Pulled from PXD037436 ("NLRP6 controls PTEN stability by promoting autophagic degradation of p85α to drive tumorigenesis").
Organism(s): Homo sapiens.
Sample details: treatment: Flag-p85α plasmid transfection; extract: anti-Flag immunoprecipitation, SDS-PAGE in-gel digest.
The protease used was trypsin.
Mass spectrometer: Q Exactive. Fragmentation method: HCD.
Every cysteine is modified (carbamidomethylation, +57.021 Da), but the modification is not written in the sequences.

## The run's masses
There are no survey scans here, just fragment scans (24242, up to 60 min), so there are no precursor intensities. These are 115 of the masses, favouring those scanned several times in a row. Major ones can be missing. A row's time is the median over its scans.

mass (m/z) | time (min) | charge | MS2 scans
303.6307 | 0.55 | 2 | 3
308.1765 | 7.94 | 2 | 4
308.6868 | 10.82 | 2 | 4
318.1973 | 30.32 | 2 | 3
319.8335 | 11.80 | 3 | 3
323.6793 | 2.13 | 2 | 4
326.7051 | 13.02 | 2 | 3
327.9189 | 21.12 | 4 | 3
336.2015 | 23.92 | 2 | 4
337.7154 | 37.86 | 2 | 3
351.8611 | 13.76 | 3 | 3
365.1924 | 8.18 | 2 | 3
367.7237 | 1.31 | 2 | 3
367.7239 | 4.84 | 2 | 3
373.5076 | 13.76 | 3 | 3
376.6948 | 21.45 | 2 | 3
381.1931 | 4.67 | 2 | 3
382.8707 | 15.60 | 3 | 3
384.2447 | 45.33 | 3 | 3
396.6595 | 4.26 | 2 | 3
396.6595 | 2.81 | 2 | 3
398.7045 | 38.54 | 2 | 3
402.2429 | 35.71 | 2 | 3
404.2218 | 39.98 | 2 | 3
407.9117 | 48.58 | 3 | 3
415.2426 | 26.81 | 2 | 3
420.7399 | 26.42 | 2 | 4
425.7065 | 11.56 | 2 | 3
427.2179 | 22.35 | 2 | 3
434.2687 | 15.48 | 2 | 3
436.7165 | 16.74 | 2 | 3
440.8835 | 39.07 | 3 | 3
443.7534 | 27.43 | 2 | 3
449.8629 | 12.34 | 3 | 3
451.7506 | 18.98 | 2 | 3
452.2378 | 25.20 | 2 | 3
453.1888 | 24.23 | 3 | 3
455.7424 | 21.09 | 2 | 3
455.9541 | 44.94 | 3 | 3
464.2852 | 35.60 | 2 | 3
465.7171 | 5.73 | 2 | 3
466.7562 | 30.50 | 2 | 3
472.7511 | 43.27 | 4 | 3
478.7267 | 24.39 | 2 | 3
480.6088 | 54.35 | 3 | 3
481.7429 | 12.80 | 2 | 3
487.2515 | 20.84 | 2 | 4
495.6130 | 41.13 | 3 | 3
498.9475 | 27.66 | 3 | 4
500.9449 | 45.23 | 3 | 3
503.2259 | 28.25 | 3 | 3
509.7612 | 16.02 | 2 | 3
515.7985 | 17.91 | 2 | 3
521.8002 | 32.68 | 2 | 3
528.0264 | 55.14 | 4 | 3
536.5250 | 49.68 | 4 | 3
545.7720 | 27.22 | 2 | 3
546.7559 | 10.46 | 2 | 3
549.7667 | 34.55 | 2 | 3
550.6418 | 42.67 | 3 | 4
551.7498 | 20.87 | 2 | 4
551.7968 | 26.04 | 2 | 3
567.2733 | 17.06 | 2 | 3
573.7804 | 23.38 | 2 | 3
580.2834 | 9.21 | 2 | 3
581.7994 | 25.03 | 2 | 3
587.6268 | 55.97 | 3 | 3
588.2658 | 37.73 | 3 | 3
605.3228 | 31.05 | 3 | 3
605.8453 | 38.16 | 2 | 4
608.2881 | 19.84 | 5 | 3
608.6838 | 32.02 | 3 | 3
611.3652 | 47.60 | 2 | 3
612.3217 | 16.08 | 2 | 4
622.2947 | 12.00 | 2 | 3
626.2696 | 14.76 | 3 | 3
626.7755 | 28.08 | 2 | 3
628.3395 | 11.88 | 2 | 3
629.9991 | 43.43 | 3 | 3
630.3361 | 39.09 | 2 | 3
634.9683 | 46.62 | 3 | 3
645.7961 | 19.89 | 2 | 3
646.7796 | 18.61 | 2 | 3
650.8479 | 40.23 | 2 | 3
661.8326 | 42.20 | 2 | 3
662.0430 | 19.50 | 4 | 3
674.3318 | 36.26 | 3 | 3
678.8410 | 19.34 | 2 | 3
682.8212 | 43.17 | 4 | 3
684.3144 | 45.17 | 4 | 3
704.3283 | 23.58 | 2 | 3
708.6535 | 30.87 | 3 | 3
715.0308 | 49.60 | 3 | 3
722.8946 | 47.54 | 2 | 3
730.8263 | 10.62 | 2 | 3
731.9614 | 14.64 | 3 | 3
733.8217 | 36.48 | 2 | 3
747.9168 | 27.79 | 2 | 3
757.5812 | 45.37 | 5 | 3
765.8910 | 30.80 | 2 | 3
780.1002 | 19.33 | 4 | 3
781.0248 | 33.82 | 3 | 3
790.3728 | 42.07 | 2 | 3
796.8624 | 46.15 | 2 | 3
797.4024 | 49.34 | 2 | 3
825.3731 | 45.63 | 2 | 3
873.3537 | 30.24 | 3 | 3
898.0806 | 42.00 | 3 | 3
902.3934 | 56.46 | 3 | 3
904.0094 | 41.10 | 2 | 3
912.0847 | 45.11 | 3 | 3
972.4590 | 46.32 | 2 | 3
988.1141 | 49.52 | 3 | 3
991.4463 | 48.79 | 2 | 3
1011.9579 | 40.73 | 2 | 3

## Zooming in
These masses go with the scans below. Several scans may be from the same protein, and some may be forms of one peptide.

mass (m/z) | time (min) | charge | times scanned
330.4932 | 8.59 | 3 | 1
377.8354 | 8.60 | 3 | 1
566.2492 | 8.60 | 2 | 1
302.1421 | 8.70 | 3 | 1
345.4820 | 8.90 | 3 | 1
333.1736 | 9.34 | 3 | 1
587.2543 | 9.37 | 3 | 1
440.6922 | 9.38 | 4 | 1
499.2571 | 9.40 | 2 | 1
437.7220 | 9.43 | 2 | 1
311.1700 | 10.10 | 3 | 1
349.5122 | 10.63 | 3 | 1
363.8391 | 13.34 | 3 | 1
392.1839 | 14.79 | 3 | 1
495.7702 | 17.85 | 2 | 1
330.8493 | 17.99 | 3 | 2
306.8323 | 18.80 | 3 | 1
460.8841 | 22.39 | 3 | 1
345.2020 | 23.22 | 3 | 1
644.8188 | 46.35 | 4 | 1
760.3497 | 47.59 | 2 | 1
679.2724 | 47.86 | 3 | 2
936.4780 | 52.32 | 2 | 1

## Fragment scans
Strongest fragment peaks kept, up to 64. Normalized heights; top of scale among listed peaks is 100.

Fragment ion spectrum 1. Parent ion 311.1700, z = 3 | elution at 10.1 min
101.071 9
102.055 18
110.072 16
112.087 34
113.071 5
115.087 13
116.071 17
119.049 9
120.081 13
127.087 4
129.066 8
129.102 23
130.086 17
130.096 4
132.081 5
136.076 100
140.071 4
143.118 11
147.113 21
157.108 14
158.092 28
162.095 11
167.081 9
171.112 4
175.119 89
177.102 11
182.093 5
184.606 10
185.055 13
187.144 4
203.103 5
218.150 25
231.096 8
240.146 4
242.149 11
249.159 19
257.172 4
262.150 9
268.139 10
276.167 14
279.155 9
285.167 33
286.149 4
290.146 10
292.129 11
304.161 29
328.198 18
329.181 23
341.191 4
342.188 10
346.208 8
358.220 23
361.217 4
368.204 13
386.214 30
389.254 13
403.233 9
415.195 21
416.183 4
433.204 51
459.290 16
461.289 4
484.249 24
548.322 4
Best hit: RQTIEER
Probability correct: 98%
Source protein: Eukaryotic translation initiation factor 3 subunit A (EIF3A, Q14152)
Fragment annotation: 175.119 y1, 433.204 y3, 112.087 immonium R-NH3, 285.167 b2, 386.214 b3, 304.161 y2, 158.092 y1-NH3, 358.220 a3, 415.195 y3-H2O, 102.055 immonium E, 157.108 y1-H2O, 368.204 b3-H2O, 184.606 b3-H2O^2, 268.139 b2-NH3, 101.071 immonium Q, 286.149 y2-H2O, 257.172 a2

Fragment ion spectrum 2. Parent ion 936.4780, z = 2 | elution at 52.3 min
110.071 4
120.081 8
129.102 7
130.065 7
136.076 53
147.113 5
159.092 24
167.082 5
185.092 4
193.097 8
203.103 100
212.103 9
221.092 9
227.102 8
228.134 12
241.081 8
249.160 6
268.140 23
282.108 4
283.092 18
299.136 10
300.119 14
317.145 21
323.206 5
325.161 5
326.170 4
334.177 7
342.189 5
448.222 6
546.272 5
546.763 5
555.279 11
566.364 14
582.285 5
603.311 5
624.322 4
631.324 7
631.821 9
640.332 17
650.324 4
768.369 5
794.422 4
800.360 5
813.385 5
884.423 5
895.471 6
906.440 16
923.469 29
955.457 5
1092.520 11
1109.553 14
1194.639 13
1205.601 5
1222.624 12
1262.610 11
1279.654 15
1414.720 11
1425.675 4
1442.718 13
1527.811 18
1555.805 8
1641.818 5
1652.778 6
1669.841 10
Best hit: KGMVFSINLGFSDLTN(deam)K
Probability correct: 35%
Other possibilities: anything else (prob. 65%)
Source protein: FACT complex subunit SPT16 (SUPT16H, Q9Y5B9), if the peptide is right
Fragment annotation: 1109.553 y10, 1194.639 b11, 1222.624 y11, 555.279 y10^2, 1092.520 y10-NH3, 120.081 immonium F, 1555.805 y14, 129.102 y1-H2O, 546.763 y10-NH3^2, 546.272 b5-NH3, 1205.601 y11-NH3, 603.311 y11-NH3^2, 147.113 y1

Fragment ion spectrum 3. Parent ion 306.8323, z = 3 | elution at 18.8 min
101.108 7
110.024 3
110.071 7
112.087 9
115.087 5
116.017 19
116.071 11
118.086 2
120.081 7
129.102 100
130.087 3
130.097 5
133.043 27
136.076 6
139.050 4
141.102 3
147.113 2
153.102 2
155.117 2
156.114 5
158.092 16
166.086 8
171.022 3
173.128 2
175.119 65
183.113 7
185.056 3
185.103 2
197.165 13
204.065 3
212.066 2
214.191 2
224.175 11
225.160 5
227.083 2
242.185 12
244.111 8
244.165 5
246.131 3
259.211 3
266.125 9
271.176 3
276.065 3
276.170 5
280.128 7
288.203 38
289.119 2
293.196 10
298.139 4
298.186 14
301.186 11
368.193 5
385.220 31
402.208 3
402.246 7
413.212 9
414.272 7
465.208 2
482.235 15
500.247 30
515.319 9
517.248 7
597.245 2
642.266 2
Best hit: KLCDNLR
Probability correct: 95%
Source protein: Eukaryotic translation initiation factor 3 subunit A (EIF3A, Q14152)
Fragment annotation: 175.119 y1, 288.203 y2, 385.220 y3-NH3, 500.247 y4-NH3, 133.043 immonium C(cam), 158.092 y1-NH3, 242.185 b2, 224.175 b2-H2O, 112.087 immonium R-NH3, 101.108 a1, 402.246 y3, 517.248 b4, 225.160 b2-NH3, 271.176 y2-NH3, 214.191 a2

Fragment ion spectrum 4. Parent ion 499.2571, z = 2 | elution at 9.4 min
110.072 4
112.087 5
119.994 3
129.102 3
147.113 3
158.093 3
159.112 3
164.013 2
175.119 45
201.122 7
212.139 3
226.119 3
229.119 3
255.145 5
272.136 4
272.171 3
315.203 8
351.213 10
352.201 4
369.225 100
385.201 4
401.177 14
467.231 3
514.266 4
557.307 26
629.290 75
Best hit: VEERDPPR
Probability correct: 99%
Source protein: Eukaryotic translation initiation factor 3 subunit A (EIF3A, Q14152)
Fragment annotation: 369.225 y3, 629.290 b5, 175.119 y1, 401.177 internal ERD, 351.213 y3-H2O, 201.122 a2, 112.087 immonium R-NH3, 255.145 y2-NH3, 385.201 y6^2, 352.201 y3-NH3, 514.266 b4, 272.136 internal RD, 272.171 y2, 158.093 y1-NH3, 229.119 b2

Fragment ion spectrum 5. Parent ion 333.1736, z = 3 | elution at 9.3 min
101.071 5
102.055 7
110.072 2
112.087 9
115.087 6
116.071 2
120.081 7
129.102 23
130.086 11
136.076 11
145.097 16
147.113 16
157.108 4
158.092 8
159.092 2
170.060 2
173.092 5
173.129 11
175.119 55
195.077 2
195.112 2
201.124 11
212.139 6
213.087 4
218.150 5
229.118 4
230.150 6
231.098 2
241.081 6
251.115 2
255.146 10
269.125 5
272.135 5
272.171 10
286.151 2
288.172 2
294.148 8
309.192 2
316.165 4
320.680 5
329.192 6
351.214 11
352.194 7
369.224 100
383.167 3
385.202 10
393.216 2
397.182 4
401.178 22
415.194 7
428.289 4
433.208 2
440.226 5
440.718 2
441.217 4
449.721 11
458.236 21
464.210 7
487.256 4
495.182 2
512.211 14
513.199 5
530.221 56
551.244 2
The same neutral mass as scan 4, in a different charge state and at about the same time. Shared peaks include that scan's b2, y1, y2, y3 and y6^2.
Best hit: VEERDPPR
Probability correct: 99%
Source protein: Eukaryotic translation initiation factor 3 subunit A (EIF3A, Q14152)
Fragment annotation: 369.224 y3, 530.221 internal EERD, 175.119 y1, 401.178 internal ERD, 201.124 a2, 351.214 y3-H2O, 449.721 y7^2, 272.171 y2, 385.202 y6^2, 255.146 y2-NH3, 112.087 immonium R-NH3, 158.092 y1-NH3, 415.194 internal EER, 352.194 y3-NH3, 102.055 immonium E, 320.680 y5^2, 229.118 b2, 397.182 internal EER-H2O, 157.108 y1-H2O, 383.167 internal ERD-H2O, 440.718 y7-H2O^2

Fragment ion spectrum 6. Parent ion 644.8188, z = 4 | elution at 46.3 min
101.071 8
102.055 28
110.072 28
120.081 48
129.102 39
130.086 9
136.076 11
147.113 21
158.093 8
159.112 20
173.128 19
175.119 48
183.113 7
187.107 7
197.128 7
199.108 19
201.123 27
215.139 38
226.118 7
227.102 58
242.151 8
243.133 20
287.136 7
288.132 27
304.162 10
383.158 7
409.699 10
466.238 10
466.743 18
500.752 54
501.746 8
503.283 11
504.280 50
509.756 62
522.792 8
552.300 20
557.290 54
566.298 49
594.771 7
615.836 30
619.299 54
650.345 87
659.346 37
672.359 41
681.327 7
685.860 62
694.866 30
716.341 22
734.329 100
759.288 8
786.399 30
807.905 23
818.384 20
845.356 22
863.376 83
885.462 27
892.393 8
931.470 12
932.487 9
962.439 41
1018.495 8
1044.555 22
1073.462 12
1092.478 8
Best hit: NPDRPTHLSLVSAPEVEDDSLER
Probability correct: 99%
Source protein: ATP-dependent RNA helicase DHX8 (DHX8, Q14562)
Fragment annotation: 734.329 y6, 650.345 b12-H2O^2, 863.376 y7, 509.756 b9^2, 685.860 b13-H2O^2, 227.102 internal PE, 500.752 b9-H2O^2, 557.290 b10-H2O^2, 619.299 y5, 504.280 y4, 566.298 b10^2, 175.119 y1, 962.439 y8, 215.139 internal LE-CO, 659.346 b12^2, 694.866 b13^2, 615.836 b11^2, 110.072 immonium H, 102.055 immonium E, 201.123 internal LS, 807.905 b15^2, 845.356 y7-H2O, 159.112 internal VS-CO, 818.384 b7, 243.133 internal LE, 199.108 internal PT, 173.128 internal LS-CO, 931.470 b8, 1073.462 y9-H2O, 466.238 b8^2, 304.162 y2, 409.699 b7^2, 1018.495 b9, 158.093 y1-NH3, 287.136 y2-NH3, 183.113 internal LS-H2O, 187.107 internal VS, 681.327 b6, 594.771 y10^2

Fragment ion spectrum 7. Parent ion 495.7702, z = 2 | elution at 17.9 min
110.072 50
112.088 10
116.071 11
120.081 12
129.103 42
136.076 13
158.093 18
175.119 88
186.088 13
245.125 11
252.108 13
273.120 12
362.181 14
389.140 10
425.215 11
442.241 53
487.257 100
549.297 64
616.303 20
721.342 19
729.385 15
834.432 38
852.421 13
Best hit: RLGDSSLSR
Probability correct: 99%
Source protein: Eukaryotic translation initiation factor 3 subunit A (EIF3A, Q14152)
Fragment annotation: 487.257 precursor-NH3^2, 175.119 y1, 549.297 y5, 442.241 b4, 834.432 y8, 616.303 b6, 721.342 y7, 158.093 y1-NH3, 729.385 b7, 425.215 b4-NH3, 245.125 y2-NH3, 112.088 immonium R-NH3

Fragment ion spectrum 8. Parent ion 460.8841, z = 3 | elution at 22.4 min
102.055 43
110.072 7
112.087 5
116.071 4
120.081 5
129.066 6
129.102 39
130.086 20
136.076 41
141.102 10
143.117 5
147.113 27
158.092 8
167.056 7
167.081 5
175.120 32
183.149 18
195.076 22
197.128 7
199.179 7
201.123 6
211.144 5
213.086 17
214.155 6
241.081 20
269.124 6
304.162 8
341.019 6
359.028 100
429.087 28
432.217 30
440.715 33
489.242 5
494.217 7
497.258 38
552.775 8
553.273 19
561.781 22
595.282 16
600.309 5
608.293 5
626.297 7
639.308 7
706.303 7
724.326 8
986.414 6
Best hit: EEELREYQER
Probability correct: 99%
Source protein: Eukaryotic translation initiation factor 3 subunit A (EIF3A, Q14152)
Fragment annotation: 102.055 a1, 136.076 immonium Y, 497.258 y7^2, 440.715 y6^2, 175.120 y1, 432.217 y3, 561.781 y8^2, 241.081 b2-H2O, 553.273 y8-NH3^2, 595.282 y4, 724.326 y5, 304.162 y2, 552.775 y8-H2O^2, 158.092 y1-NH3, 639.308 b5-H2O, 626.297 y9^2, 706.303 y5-H2O, 112.087 immonium R-NH3

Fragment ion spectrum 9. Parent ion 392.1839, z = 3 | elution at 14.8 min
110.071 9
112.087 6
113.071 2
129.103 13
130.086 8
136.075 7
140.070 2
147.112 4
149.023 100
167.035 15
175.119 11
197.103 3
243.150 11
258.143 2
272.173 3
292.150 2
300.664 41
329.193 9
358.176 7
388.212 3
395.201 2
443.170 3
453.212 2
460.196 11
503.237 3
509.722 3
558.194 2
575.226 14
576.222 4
Best hit: RGMDDDRGPR
Probability correct: 99%
Source protein: Eukaryotic translation initiation factor 3 subunit A (EIF3A, Q14152)
Fragment annotation: 300.664 y5^2, 575.226 b5, 175.119 y1, 243.150 y4^2, 460.196 b4, 329.193 y3, 358.176 y6^2, 112.087 immonium R-NH3, 509.722 y9^2, 197.103 b2-NH3, 272.173 y2, 443.170 b4-NH3, 292.150 y5-NH3^2, 558.194 b5-NH3

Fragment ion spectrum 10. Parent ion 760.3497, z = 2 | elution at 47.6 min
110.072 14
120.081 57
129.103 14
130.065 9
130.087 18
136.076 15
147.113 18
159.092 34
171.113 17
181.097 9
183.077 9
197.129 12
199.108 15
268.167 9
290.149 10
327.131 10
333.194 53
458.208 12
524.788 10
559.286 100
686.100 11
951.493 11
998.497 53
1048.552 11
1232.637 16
Best hit: GIGM(ox)M(ox)PNDIPEWK
Probability correct: 90%
Source protein: ATP-dependent RNA helicase DHX8 (DHX8, Q14562)
Fragment annotation: 559.286 y4, 998.497 y8, 333.194 y2, 159.092 immonium W, 130.087 y1-NH3, 147.113 y1, 171.113 b2, 129.103 y1-H2O, 458.208 b5-CH4SO, 327.131 internal PND

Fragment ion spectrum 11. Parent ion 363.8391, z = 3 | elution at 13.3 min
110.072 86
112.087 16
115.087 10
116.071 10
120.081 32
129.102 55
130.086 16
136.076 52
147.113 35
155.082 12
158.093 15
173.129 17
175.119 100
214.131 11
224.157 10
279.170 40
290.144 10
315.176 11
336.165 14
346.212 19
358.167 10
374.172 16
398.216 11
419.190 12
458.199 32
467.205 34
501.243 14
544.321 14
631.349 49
Best hit: RGEGRDEDR
Probability correct: 99%
Source protein: Eukaryotic translation initiation factor 3 subunit A (EIF3A, Q14152)
Fragment annotation: 175.119 y1, 467.205 y8^2, 458.199 b8^2, 112.087 immonium R-NH3, 374.172 y6^2, 158.093 y1-NH3, 336.165 b6^2, 419.190 y3, 315.176 a3, 214.131 b2, 358.167 precursor-NH3^3, 290.144 y2

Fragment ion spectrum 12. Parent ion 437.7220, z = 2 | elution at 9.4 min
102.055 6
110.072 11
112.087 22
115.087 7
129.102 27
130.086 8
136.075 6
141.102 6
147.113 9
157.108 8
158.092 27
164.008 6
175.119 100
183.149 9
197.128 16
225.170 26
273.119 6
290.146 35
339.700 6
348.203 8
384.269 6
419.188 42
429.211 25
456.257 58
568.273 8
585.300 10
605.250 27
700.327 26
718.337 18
Best hit: RIADEDR
Probability correct: 99%
Source protein: Eukaryotic translation initiation factor 3 subunit A (EIF3A, Q14152)
Fragment annotation: 175.119 y1, 456.257 b4, 419.188 y3, 290.146 y2, 158.092 y1-NH3, 605.250 y5, 700.327 b6, 429.211 precursor-NH3^2, 112.087 immonium R-NH3, 718.337 y6, 585.300 b5, 568.273 b5-NH3, 157.108 y1-H2O, 273.119 y2-NH3, 102.055 immonium E

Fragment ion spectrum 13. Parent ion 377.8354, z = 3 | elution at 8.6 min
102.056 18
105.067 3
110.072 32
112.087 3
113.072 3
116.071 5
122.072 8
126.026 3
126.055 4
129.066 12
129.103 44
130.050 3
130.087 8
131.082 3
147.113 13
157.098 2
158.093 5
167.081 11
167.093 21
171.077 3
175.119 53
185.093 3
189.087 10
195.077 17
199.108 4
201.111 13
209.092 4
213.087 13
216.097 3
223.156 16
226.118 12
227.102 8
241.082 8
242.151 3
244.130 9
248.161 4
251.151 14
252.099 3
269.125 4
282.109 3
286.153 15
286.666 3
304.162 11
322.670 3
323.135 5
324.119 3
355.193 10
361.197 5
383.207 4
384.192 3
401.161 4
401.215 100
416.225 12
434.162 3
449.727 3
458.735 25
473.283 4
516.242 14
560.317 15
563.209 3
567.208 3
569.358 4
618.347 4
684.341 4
Best hit: EENDKDPER
Probability correct: 99%
Source protein: Eukaryotic translation initiation factor 3 subunit A (EIF3A, Q14152)
Fragment annotation: 401.215 y3, 175.119 y1, 102.056 a1, 286.153 y2-H2O, 516.242 y4, 201.111 y3^2, 304.162 y2, 241.082 b2-H2O, 158.093 y1-NH3, 383.207 y3-H2O, 112.087 immonium R-NH3, 322.670 y5^2, 384.192 y3-NH3

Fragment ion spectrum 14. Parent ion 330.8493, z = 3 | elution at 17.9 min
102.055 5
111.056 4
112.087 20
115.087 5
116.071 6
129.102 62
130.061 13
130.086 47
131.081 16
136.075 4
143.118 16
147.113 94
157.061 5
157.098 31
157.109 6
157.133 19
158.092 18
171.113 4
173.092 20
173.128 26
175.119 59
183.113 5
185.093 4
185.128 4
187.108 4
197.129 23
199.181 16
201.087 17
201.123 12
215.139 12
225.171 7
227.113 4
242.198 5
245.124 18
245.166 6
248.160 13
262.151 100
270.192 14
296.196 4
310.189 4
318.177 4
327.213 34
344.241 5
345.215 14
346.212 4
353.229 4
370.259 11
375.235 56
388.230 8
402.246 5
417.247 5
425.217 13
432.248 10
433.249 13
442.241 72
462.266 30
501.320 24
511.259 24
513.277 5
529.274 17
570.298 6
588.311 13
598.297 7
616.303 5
Same neutral mass as scan 7, at another charge and at about the same time. Shared peaks include that scan's b4, b6 and y1.
Best hit: RLGDSSLSR
Probability correct: 99%
Source protein: Eukaryotic translation initiation factor 3 subunit A (EIF3A, Q14152)
Fragment annotation: 262.151 y2, 442.241 b4, 175.119 y1, 375.235 y3, 327.213 b3, 462.266 y4, 173.128 internal SL-CO, 511.259 b5-H2O, 112.087 immonium R-NH3, 158.092 y1-NH3, 245.124 y2-NH3, 529.274 b5, 143.118 internal LG-CO, 270.192 b2, 425.217 b4-NH3, 588.311 a6, 201.123 internal SL, 598.297 b6-H2O, 157.109 y1-H2O, 616.303 b6, 242.198 a2, 183.113 internal SL-H2O, 171.113 internal LG, 310.189 b3-NH3

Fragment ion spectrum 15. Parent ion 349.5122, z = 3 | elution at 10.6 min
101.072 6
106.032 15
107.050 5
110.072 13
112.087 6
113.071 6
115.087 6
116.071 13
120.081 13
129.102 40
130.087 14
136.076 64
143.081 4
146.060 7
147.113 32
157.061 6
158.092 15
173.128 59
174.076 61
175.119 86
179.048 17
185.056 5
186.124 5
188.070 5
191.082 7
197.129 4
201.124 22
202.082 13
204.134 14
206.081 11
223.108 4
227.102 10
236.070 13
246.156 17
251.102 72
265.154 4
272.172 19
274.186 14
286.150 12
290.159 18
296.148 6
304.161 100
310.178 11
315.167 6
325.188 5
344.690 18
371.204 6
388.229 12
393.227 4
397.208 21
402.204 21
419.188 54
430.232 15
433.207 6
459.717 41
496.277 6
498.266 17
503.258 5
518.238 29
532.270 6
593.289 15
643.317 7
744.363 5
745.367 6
Best hit: KDDRVEER
Probability correct: 99%
Source protein: Eukaryotic translation initiation factor 3 subunit A (EIF3A, Q14152)
Fragment annotation: 304.161 y2, 175.119 y1, 459.717 y7^2, 402.204 y6^2, 344.690 y5^2, 158.092 y1-NH3, 286.150 y2-H2O, 227.102 b2-NH3, 532.270 y4, 112.087 immonium R-NH3, 433.207 y3, 371.204 internal DRV

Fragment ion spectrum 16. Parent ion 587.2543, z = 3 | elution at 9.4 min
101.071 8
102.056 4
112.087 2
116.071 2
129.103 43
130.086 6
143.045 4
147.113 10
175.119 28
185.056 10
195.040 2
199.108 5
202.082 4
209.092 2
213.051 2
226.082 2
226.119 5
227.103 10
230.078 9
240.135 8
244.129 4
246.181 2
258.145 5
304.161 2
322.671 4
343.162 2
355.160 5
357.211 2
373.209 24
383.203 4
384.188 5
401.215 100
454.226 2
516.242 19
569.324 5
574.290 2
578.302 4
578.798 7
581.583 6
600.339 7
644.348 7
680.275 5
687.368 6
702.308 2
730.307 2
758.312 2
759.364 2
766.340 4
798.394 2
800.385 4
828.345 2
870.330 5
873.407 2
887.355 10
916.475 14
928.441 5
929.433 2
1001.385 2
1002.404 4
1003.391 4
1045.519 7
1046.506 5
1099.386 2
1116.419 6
Compared with scan 13, the neutral mass is about 628.26 Da heavier. Recurring here: scan 13's y1, y2, y3, y4 and y5^2.
Best hit: DNQDREENDKDPER
Probability correct: 99%
Source protein: Eukaryotic translation initiation factor 3 subunit A (EIF3A, Q14152)
Fragment annotation: 401.215 y3, 175.119 y1, 516.242 y4, 227.103 internal PE, 887.355 b7, 230.078 b2, 101.071 immonium Q, 581.583 precursor-NH3^3, 1116.419 b9, 384.188 y3-NH3, 199.108 internal PE-CO, 680.275 b11^2, 870.330 b7-NH3, 322.671 y5^2, 202.082 a2, 102.056 immonium E, 244.129 internal DK, 383.203 y3-H2O, 209.092 internal PE-H2O, 1099.386 b9-NH3, 873.407 y7, 213.051 b2-NH3, 112.087 immonium R-NH3, 758.312 b6, 759.364 y6, 1001.385 b8, 304.161 y2

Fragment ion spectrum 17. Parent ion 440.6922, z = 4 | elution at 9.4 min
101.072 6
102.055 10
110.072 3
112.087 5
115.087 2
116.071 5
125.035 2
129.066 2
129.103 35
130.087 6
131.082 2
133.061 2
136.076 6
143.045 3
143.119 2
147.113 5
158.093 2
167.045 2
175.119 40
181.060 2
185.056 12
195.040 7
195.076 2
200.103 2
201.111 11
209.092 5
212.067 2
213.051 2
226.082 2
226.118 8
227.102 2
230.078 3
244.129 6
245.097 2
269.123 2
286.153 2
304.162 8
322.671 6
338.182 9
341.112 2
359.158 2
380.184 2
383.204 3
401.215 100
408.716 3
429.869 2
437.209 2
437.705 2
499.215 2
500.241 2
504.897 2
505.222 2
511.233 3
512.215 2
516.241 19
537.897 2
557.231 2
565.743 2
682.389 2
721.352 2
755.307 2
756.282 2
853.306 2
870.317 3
The same neutral mass as scan 16, in a different charge state and at about the same time. Shared peaks include scan 16's b2, y1, y2, y3, y4 and y5^2.
Best hit: DNQDREENDKDPER
Probability correct: 99%
Source protein: Eukaryotic translation initiation factor 3 subunit A (EIF3A, Q14152)
Fragment annotation: 401.215 y3, 175.119 y1, 516.241 y4, 201.111 y3^2, 102.055 immonium E, 304.162 y2, 101.072 immonium Q, 322.671 y5^2, 244.129 internal DK, 112.087 immonium R-NH3, 209.092 internal PE-H2O, 230.078 b2, 383.204 y3-H2O, 870.317 b7-NH3, 227.102 internal PE, 212.067 b2-H2O, 437.209 y7^2, 213.051 b2-NH3, 286.153 y2-H2O, 429.869 y10^3, 380.184 y6^2, 158.093 y1-NH3, 341.112 b3-NH3, 499.215 y4-NH3, 359.158 internal DKD

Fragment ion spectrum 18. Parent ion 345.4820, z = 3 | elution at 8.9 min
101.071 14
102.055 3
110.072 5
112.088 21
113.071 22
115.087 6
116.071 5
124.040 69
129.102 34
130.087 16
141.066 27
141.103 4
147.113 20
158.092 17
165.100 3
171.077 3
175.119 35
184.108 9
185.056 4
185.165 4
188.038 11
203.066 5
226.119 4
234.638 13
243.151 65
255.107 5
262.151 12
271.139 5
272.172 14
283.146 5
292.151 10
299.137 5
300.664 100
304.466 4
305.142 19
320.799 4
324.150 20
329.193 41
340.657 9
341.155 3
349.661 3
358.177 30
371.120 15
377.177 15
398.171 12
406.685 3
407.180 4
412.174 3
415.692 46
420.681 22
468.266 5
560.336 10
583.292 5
Compared with scan 9, this peptide measures about 140.11 Da lighter. The peaks in common include that scan's y1, y2, y3, y4^2, y5^2 and y6^2.
Best hit: GM(ox)DDDRGPR
Probability correct: 99%
Source protein: Eukaryotic translation initiation factor 3 subunit A (EIF3A, Q14152)
Fragment annotation: 300.664 y5^2, 243.151 y4^2, 415.692 y7^2, 329.193 y3, 175.119 y1, 358.177 y6^2, 141.066 b2-CH4SO, 112.088 immonium R-NH3, 324.150 precursor-CH4SO^3, 158.092 y1-NH3, 371.120 b4-CH4SO, 272.172 y2, 234.638 y4-NH3^2, 292.151 y5-NH3^2, 468.266 y4-NH3, 583.292 y5-NH3, 407.180 y7-NH3^2, 349.661 y6-NH3^2, 165.100 y3^2, 406.685 y7-H2O^2

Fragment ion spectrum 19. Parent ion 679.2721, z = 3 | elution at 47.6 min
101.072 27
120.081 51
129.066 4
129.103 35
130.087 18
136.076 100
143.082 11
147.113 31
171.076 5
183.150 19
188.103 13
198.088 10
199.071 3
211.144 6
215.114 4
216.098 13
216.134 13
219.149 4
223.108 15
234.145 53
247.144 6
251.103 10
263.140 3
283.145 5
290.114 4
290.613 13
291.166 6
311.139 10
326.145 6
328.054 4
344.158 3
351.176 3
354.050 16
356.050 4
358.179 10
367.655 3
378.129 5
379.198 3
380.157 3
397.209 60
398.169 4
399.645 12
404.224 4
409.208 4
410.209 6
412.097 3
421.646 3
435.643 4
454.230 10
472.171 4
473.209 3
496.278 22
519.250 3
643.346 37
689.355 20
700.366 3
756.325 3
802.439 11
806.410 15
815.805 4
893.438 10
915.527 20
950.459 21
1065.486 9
Best hit: no reliable match

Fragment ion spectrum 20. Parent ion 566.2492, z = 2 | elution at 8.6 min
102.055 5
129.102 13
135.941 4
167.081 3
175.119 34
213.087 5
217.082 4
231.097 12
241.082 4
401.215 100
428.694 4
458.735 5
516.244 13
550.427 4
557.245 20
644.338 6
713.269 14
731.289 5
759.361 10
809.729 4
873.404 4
Same neutral mass as scan 13, at another charge and at about the same time. Shared peaks include that scan's y1, y3 and y4.
Best hit: EENDKDPER
Probability correct: 99%
Source protein: Eukaryotic translation initiation factor 3 subunit A (EIF3A, Q14152)
Fragment annotation: 401.215 y3, 175.119 y1, 557.245 precursor-H2O^2, 713.269 b6-H2O, 516.244 y4, 231.097 a2, 759.361 y6, 644.338 y5, 731.289 b6, 102.055 a1, 213.087 internal DP, 873.404 y7, 241.082 b2-H2O, 428.694 y7-NH3^2

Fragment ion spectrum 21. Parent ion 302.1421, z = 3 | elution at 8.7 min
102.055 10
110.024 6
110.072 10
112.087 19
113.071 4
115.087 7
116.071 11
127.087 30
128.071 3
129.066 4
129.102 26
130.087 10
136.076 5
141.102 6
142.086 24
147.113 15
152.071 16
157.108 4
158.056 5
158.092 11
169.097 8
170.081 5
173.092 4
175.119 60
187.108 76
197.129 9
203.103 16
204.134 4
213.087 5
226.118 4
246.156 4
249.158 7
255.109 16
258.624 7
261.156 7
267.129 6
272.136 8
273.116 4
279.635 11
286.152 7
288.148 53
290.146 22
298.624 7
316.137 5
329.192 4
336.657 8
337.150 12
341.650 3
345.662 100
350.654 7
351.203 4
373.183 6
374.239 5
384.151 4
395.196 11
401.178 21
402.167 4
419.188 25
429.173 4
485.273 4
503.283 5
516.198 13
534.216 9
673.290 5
Best hit: DVDREDR
Probability correct: 99%
Source protein: Eukaryotic translation initiation factor 3 subunit A (EIF3A, Q14152)
Fragment annotation: 345.662 y5^2, 187.108 a2, 175.119 y1, 288.148 y4^2, 419.188 y3, 290.146 y2, 401.178 y3-H2O, 112.087 immonium R-NH3, 337.150 y5-NH3^2, 395.196 y6^2, 279.635 y4-NH3^2, 158.092 y1-NH3, 102.055 immonium E, 272.136 y2-H2O, 336.657 y5-H2O^2, 286.152 internal RE, 673.290 y5-NH3, 402.167 y3-NH3, 157.108 y1-H2O, 273.116 y2-NH3

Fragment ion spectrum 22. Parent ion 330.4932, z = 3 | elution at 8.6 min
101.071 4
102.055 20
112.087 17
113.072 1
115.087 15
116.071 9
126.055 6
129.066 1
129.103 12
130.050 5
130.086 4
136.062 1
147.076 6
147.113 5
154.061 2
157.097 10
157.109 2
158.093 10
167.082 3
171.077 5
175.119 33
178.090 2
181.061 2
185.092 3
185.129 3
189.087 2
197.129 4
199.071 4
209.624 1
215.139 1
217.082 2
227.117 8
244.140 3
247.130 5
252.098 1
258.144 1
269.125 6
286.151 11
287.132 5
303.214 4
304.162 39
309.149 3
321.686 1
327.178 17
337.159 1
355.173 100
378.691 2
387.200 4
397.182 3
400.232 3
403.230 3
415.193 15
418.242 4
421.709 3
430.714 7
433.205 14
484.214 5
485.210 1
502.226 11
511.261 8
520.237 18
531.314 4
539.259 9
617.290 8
Best hit: ESRPSEER
Probability correct: 99%
Source protein: Eukaryotic translation initiation factor 3 subunit A (EIF3A, Q14152)
Fragment annotation: 355.173 b3-H2O, 304.162 y2, 175.119 y1, 102.055 a1, 520.237 y4, 112.087 immonium R-NH3, 415.193 y3-H2O, 433.205 y3, 286.151 y2-H2O, 502.226 y4-H2O, 157.097 internal PS-CO, 158.093 y1-NH3, 539.259 b5-H2O, 617.290 y5, 430.714 y7^2, 287.132 y2-NH3, 387.200 y6^2, 199.071 b2-H2O, 309.149 y5^2, 244.140 internal SR, 167.082 internal PS-H2O, 421.709 y7-H2O^2, 185.092 internal PS, 217.082 b2, 189.087 a2, 178.090 b3-H2O^2, 157.109 y1-H2O

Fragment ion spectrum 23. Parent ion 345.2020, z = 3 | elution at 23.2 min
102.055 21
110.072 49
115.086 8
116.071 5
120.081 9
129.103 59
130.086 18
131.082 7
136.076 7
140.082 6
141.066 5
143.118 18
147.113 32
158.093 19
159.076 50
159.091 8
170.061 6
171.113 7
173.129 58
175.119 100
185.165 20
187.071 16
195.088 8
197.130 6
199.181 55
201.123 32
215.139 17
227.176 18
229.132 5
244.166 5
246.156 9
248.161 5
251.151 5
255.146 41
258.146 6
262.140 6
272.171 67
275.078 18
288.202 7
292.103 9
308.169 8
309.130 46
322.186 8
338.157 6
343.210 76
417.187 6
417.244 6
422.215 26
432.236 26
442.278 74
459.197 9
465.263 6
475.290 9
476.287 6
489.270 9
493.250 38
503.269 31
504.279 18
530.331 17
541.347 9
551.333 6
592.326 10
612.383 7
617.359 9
Best hit: NGHLAVVAPR
Probability correct: 99%
Source protein: Unconventional myosin-Ic (MYO1C, O00159)
Fragment annotation: 175.119 y1, 343.210 y3, 442.278 y4, 272.171 y2, 110.072 immonium H, 309.130 b3, 255.146 y2-NH3, 493.250 b5, 422.215 b4, 158.093 y1-NH3, 143.118 internal AV-CO, 592.326 b6, 541.347 y5, 292.103 b3-NH3, 308.169 internal GHL, 322.186 internal HLA, 195.088 internal GH, 612.383 y6, 171.113 internal AV, 251.151 internal HL

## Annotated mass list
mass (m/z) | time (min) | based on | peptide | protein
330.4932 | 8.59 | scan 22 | ESRPSEER | EIF3A
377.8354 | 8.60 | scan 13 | EENDKDPER | EIF3A
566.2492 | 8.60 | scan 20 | EENDKDPER | EIF3A
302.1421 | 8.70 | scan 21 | DVDREDR | EIF3A
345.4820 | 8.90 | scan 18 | GM(ox)DDDRGPR | EIF3A
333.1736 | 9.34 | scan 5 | VEERDPPR | EIF3A
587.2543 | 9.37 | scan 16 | DNQDREENDKDPER | EIF3A
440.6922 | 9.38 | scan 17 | DNQDREENDKDPER | EIF3A
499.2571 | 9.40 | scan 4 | VEERDPPR | EIF3A
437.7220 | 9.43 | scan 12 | RIADEDR | EIF3A
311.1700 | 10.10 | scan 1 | RQTIEER | EIF3A
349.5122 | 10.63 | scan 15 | KDDRVEER | EIF3A
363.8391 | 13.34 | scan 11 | RGEGRDEDR | EIF3A
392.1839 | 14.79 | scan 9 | RGMDDDRGPR | EIF3A
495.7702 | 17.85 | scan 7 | RLGDSSLSR | EIF3A
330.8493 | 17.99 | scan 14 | RLGDSSLSR | EIF3A
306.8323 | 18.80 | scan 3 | KLCDNLR | EIF3A
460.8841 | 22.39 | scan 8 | EEELREYQER | EIF3A
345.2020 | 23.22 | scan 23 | NGHLAVVAPR | MYO1C
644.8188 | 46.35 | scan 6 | NPDRPTHLSLVSAPEVEDDSLER | DHX8
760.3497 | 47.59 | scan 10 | GIGM(ox)M(ox)PNDIPEWK | DHX8
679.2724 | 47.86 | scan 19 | unknown | -
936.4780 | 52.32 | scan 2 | KGMVFSINLGFSDLTN(deam)K (only a guess) | SUPT16H, if the peptide is right

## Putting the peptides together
- Scans 1, 3, 4, 5, 7, 8, 9, 11, 12, 13, 14, 15, 16, 17, 18, 20, 21 and 22: 14 peptides of Eukaryotic translation initiation factor 3 subunit A (EIF3A, Q14152). These scans cover residues 196-202, 572-578, 838-847, 877-885, 920-928, 960-969, 1000-1006, 1194-1201, 1212-1225, 1232-1238 and 1317-1328 of its 1382 residues.
- Scans 6 and 10: 2 peptides of ATP-dependent RNA helicase DHX8 (DHX8, Q14562). These scans cover residues 366-388 and 527-539 of its 1220 residues.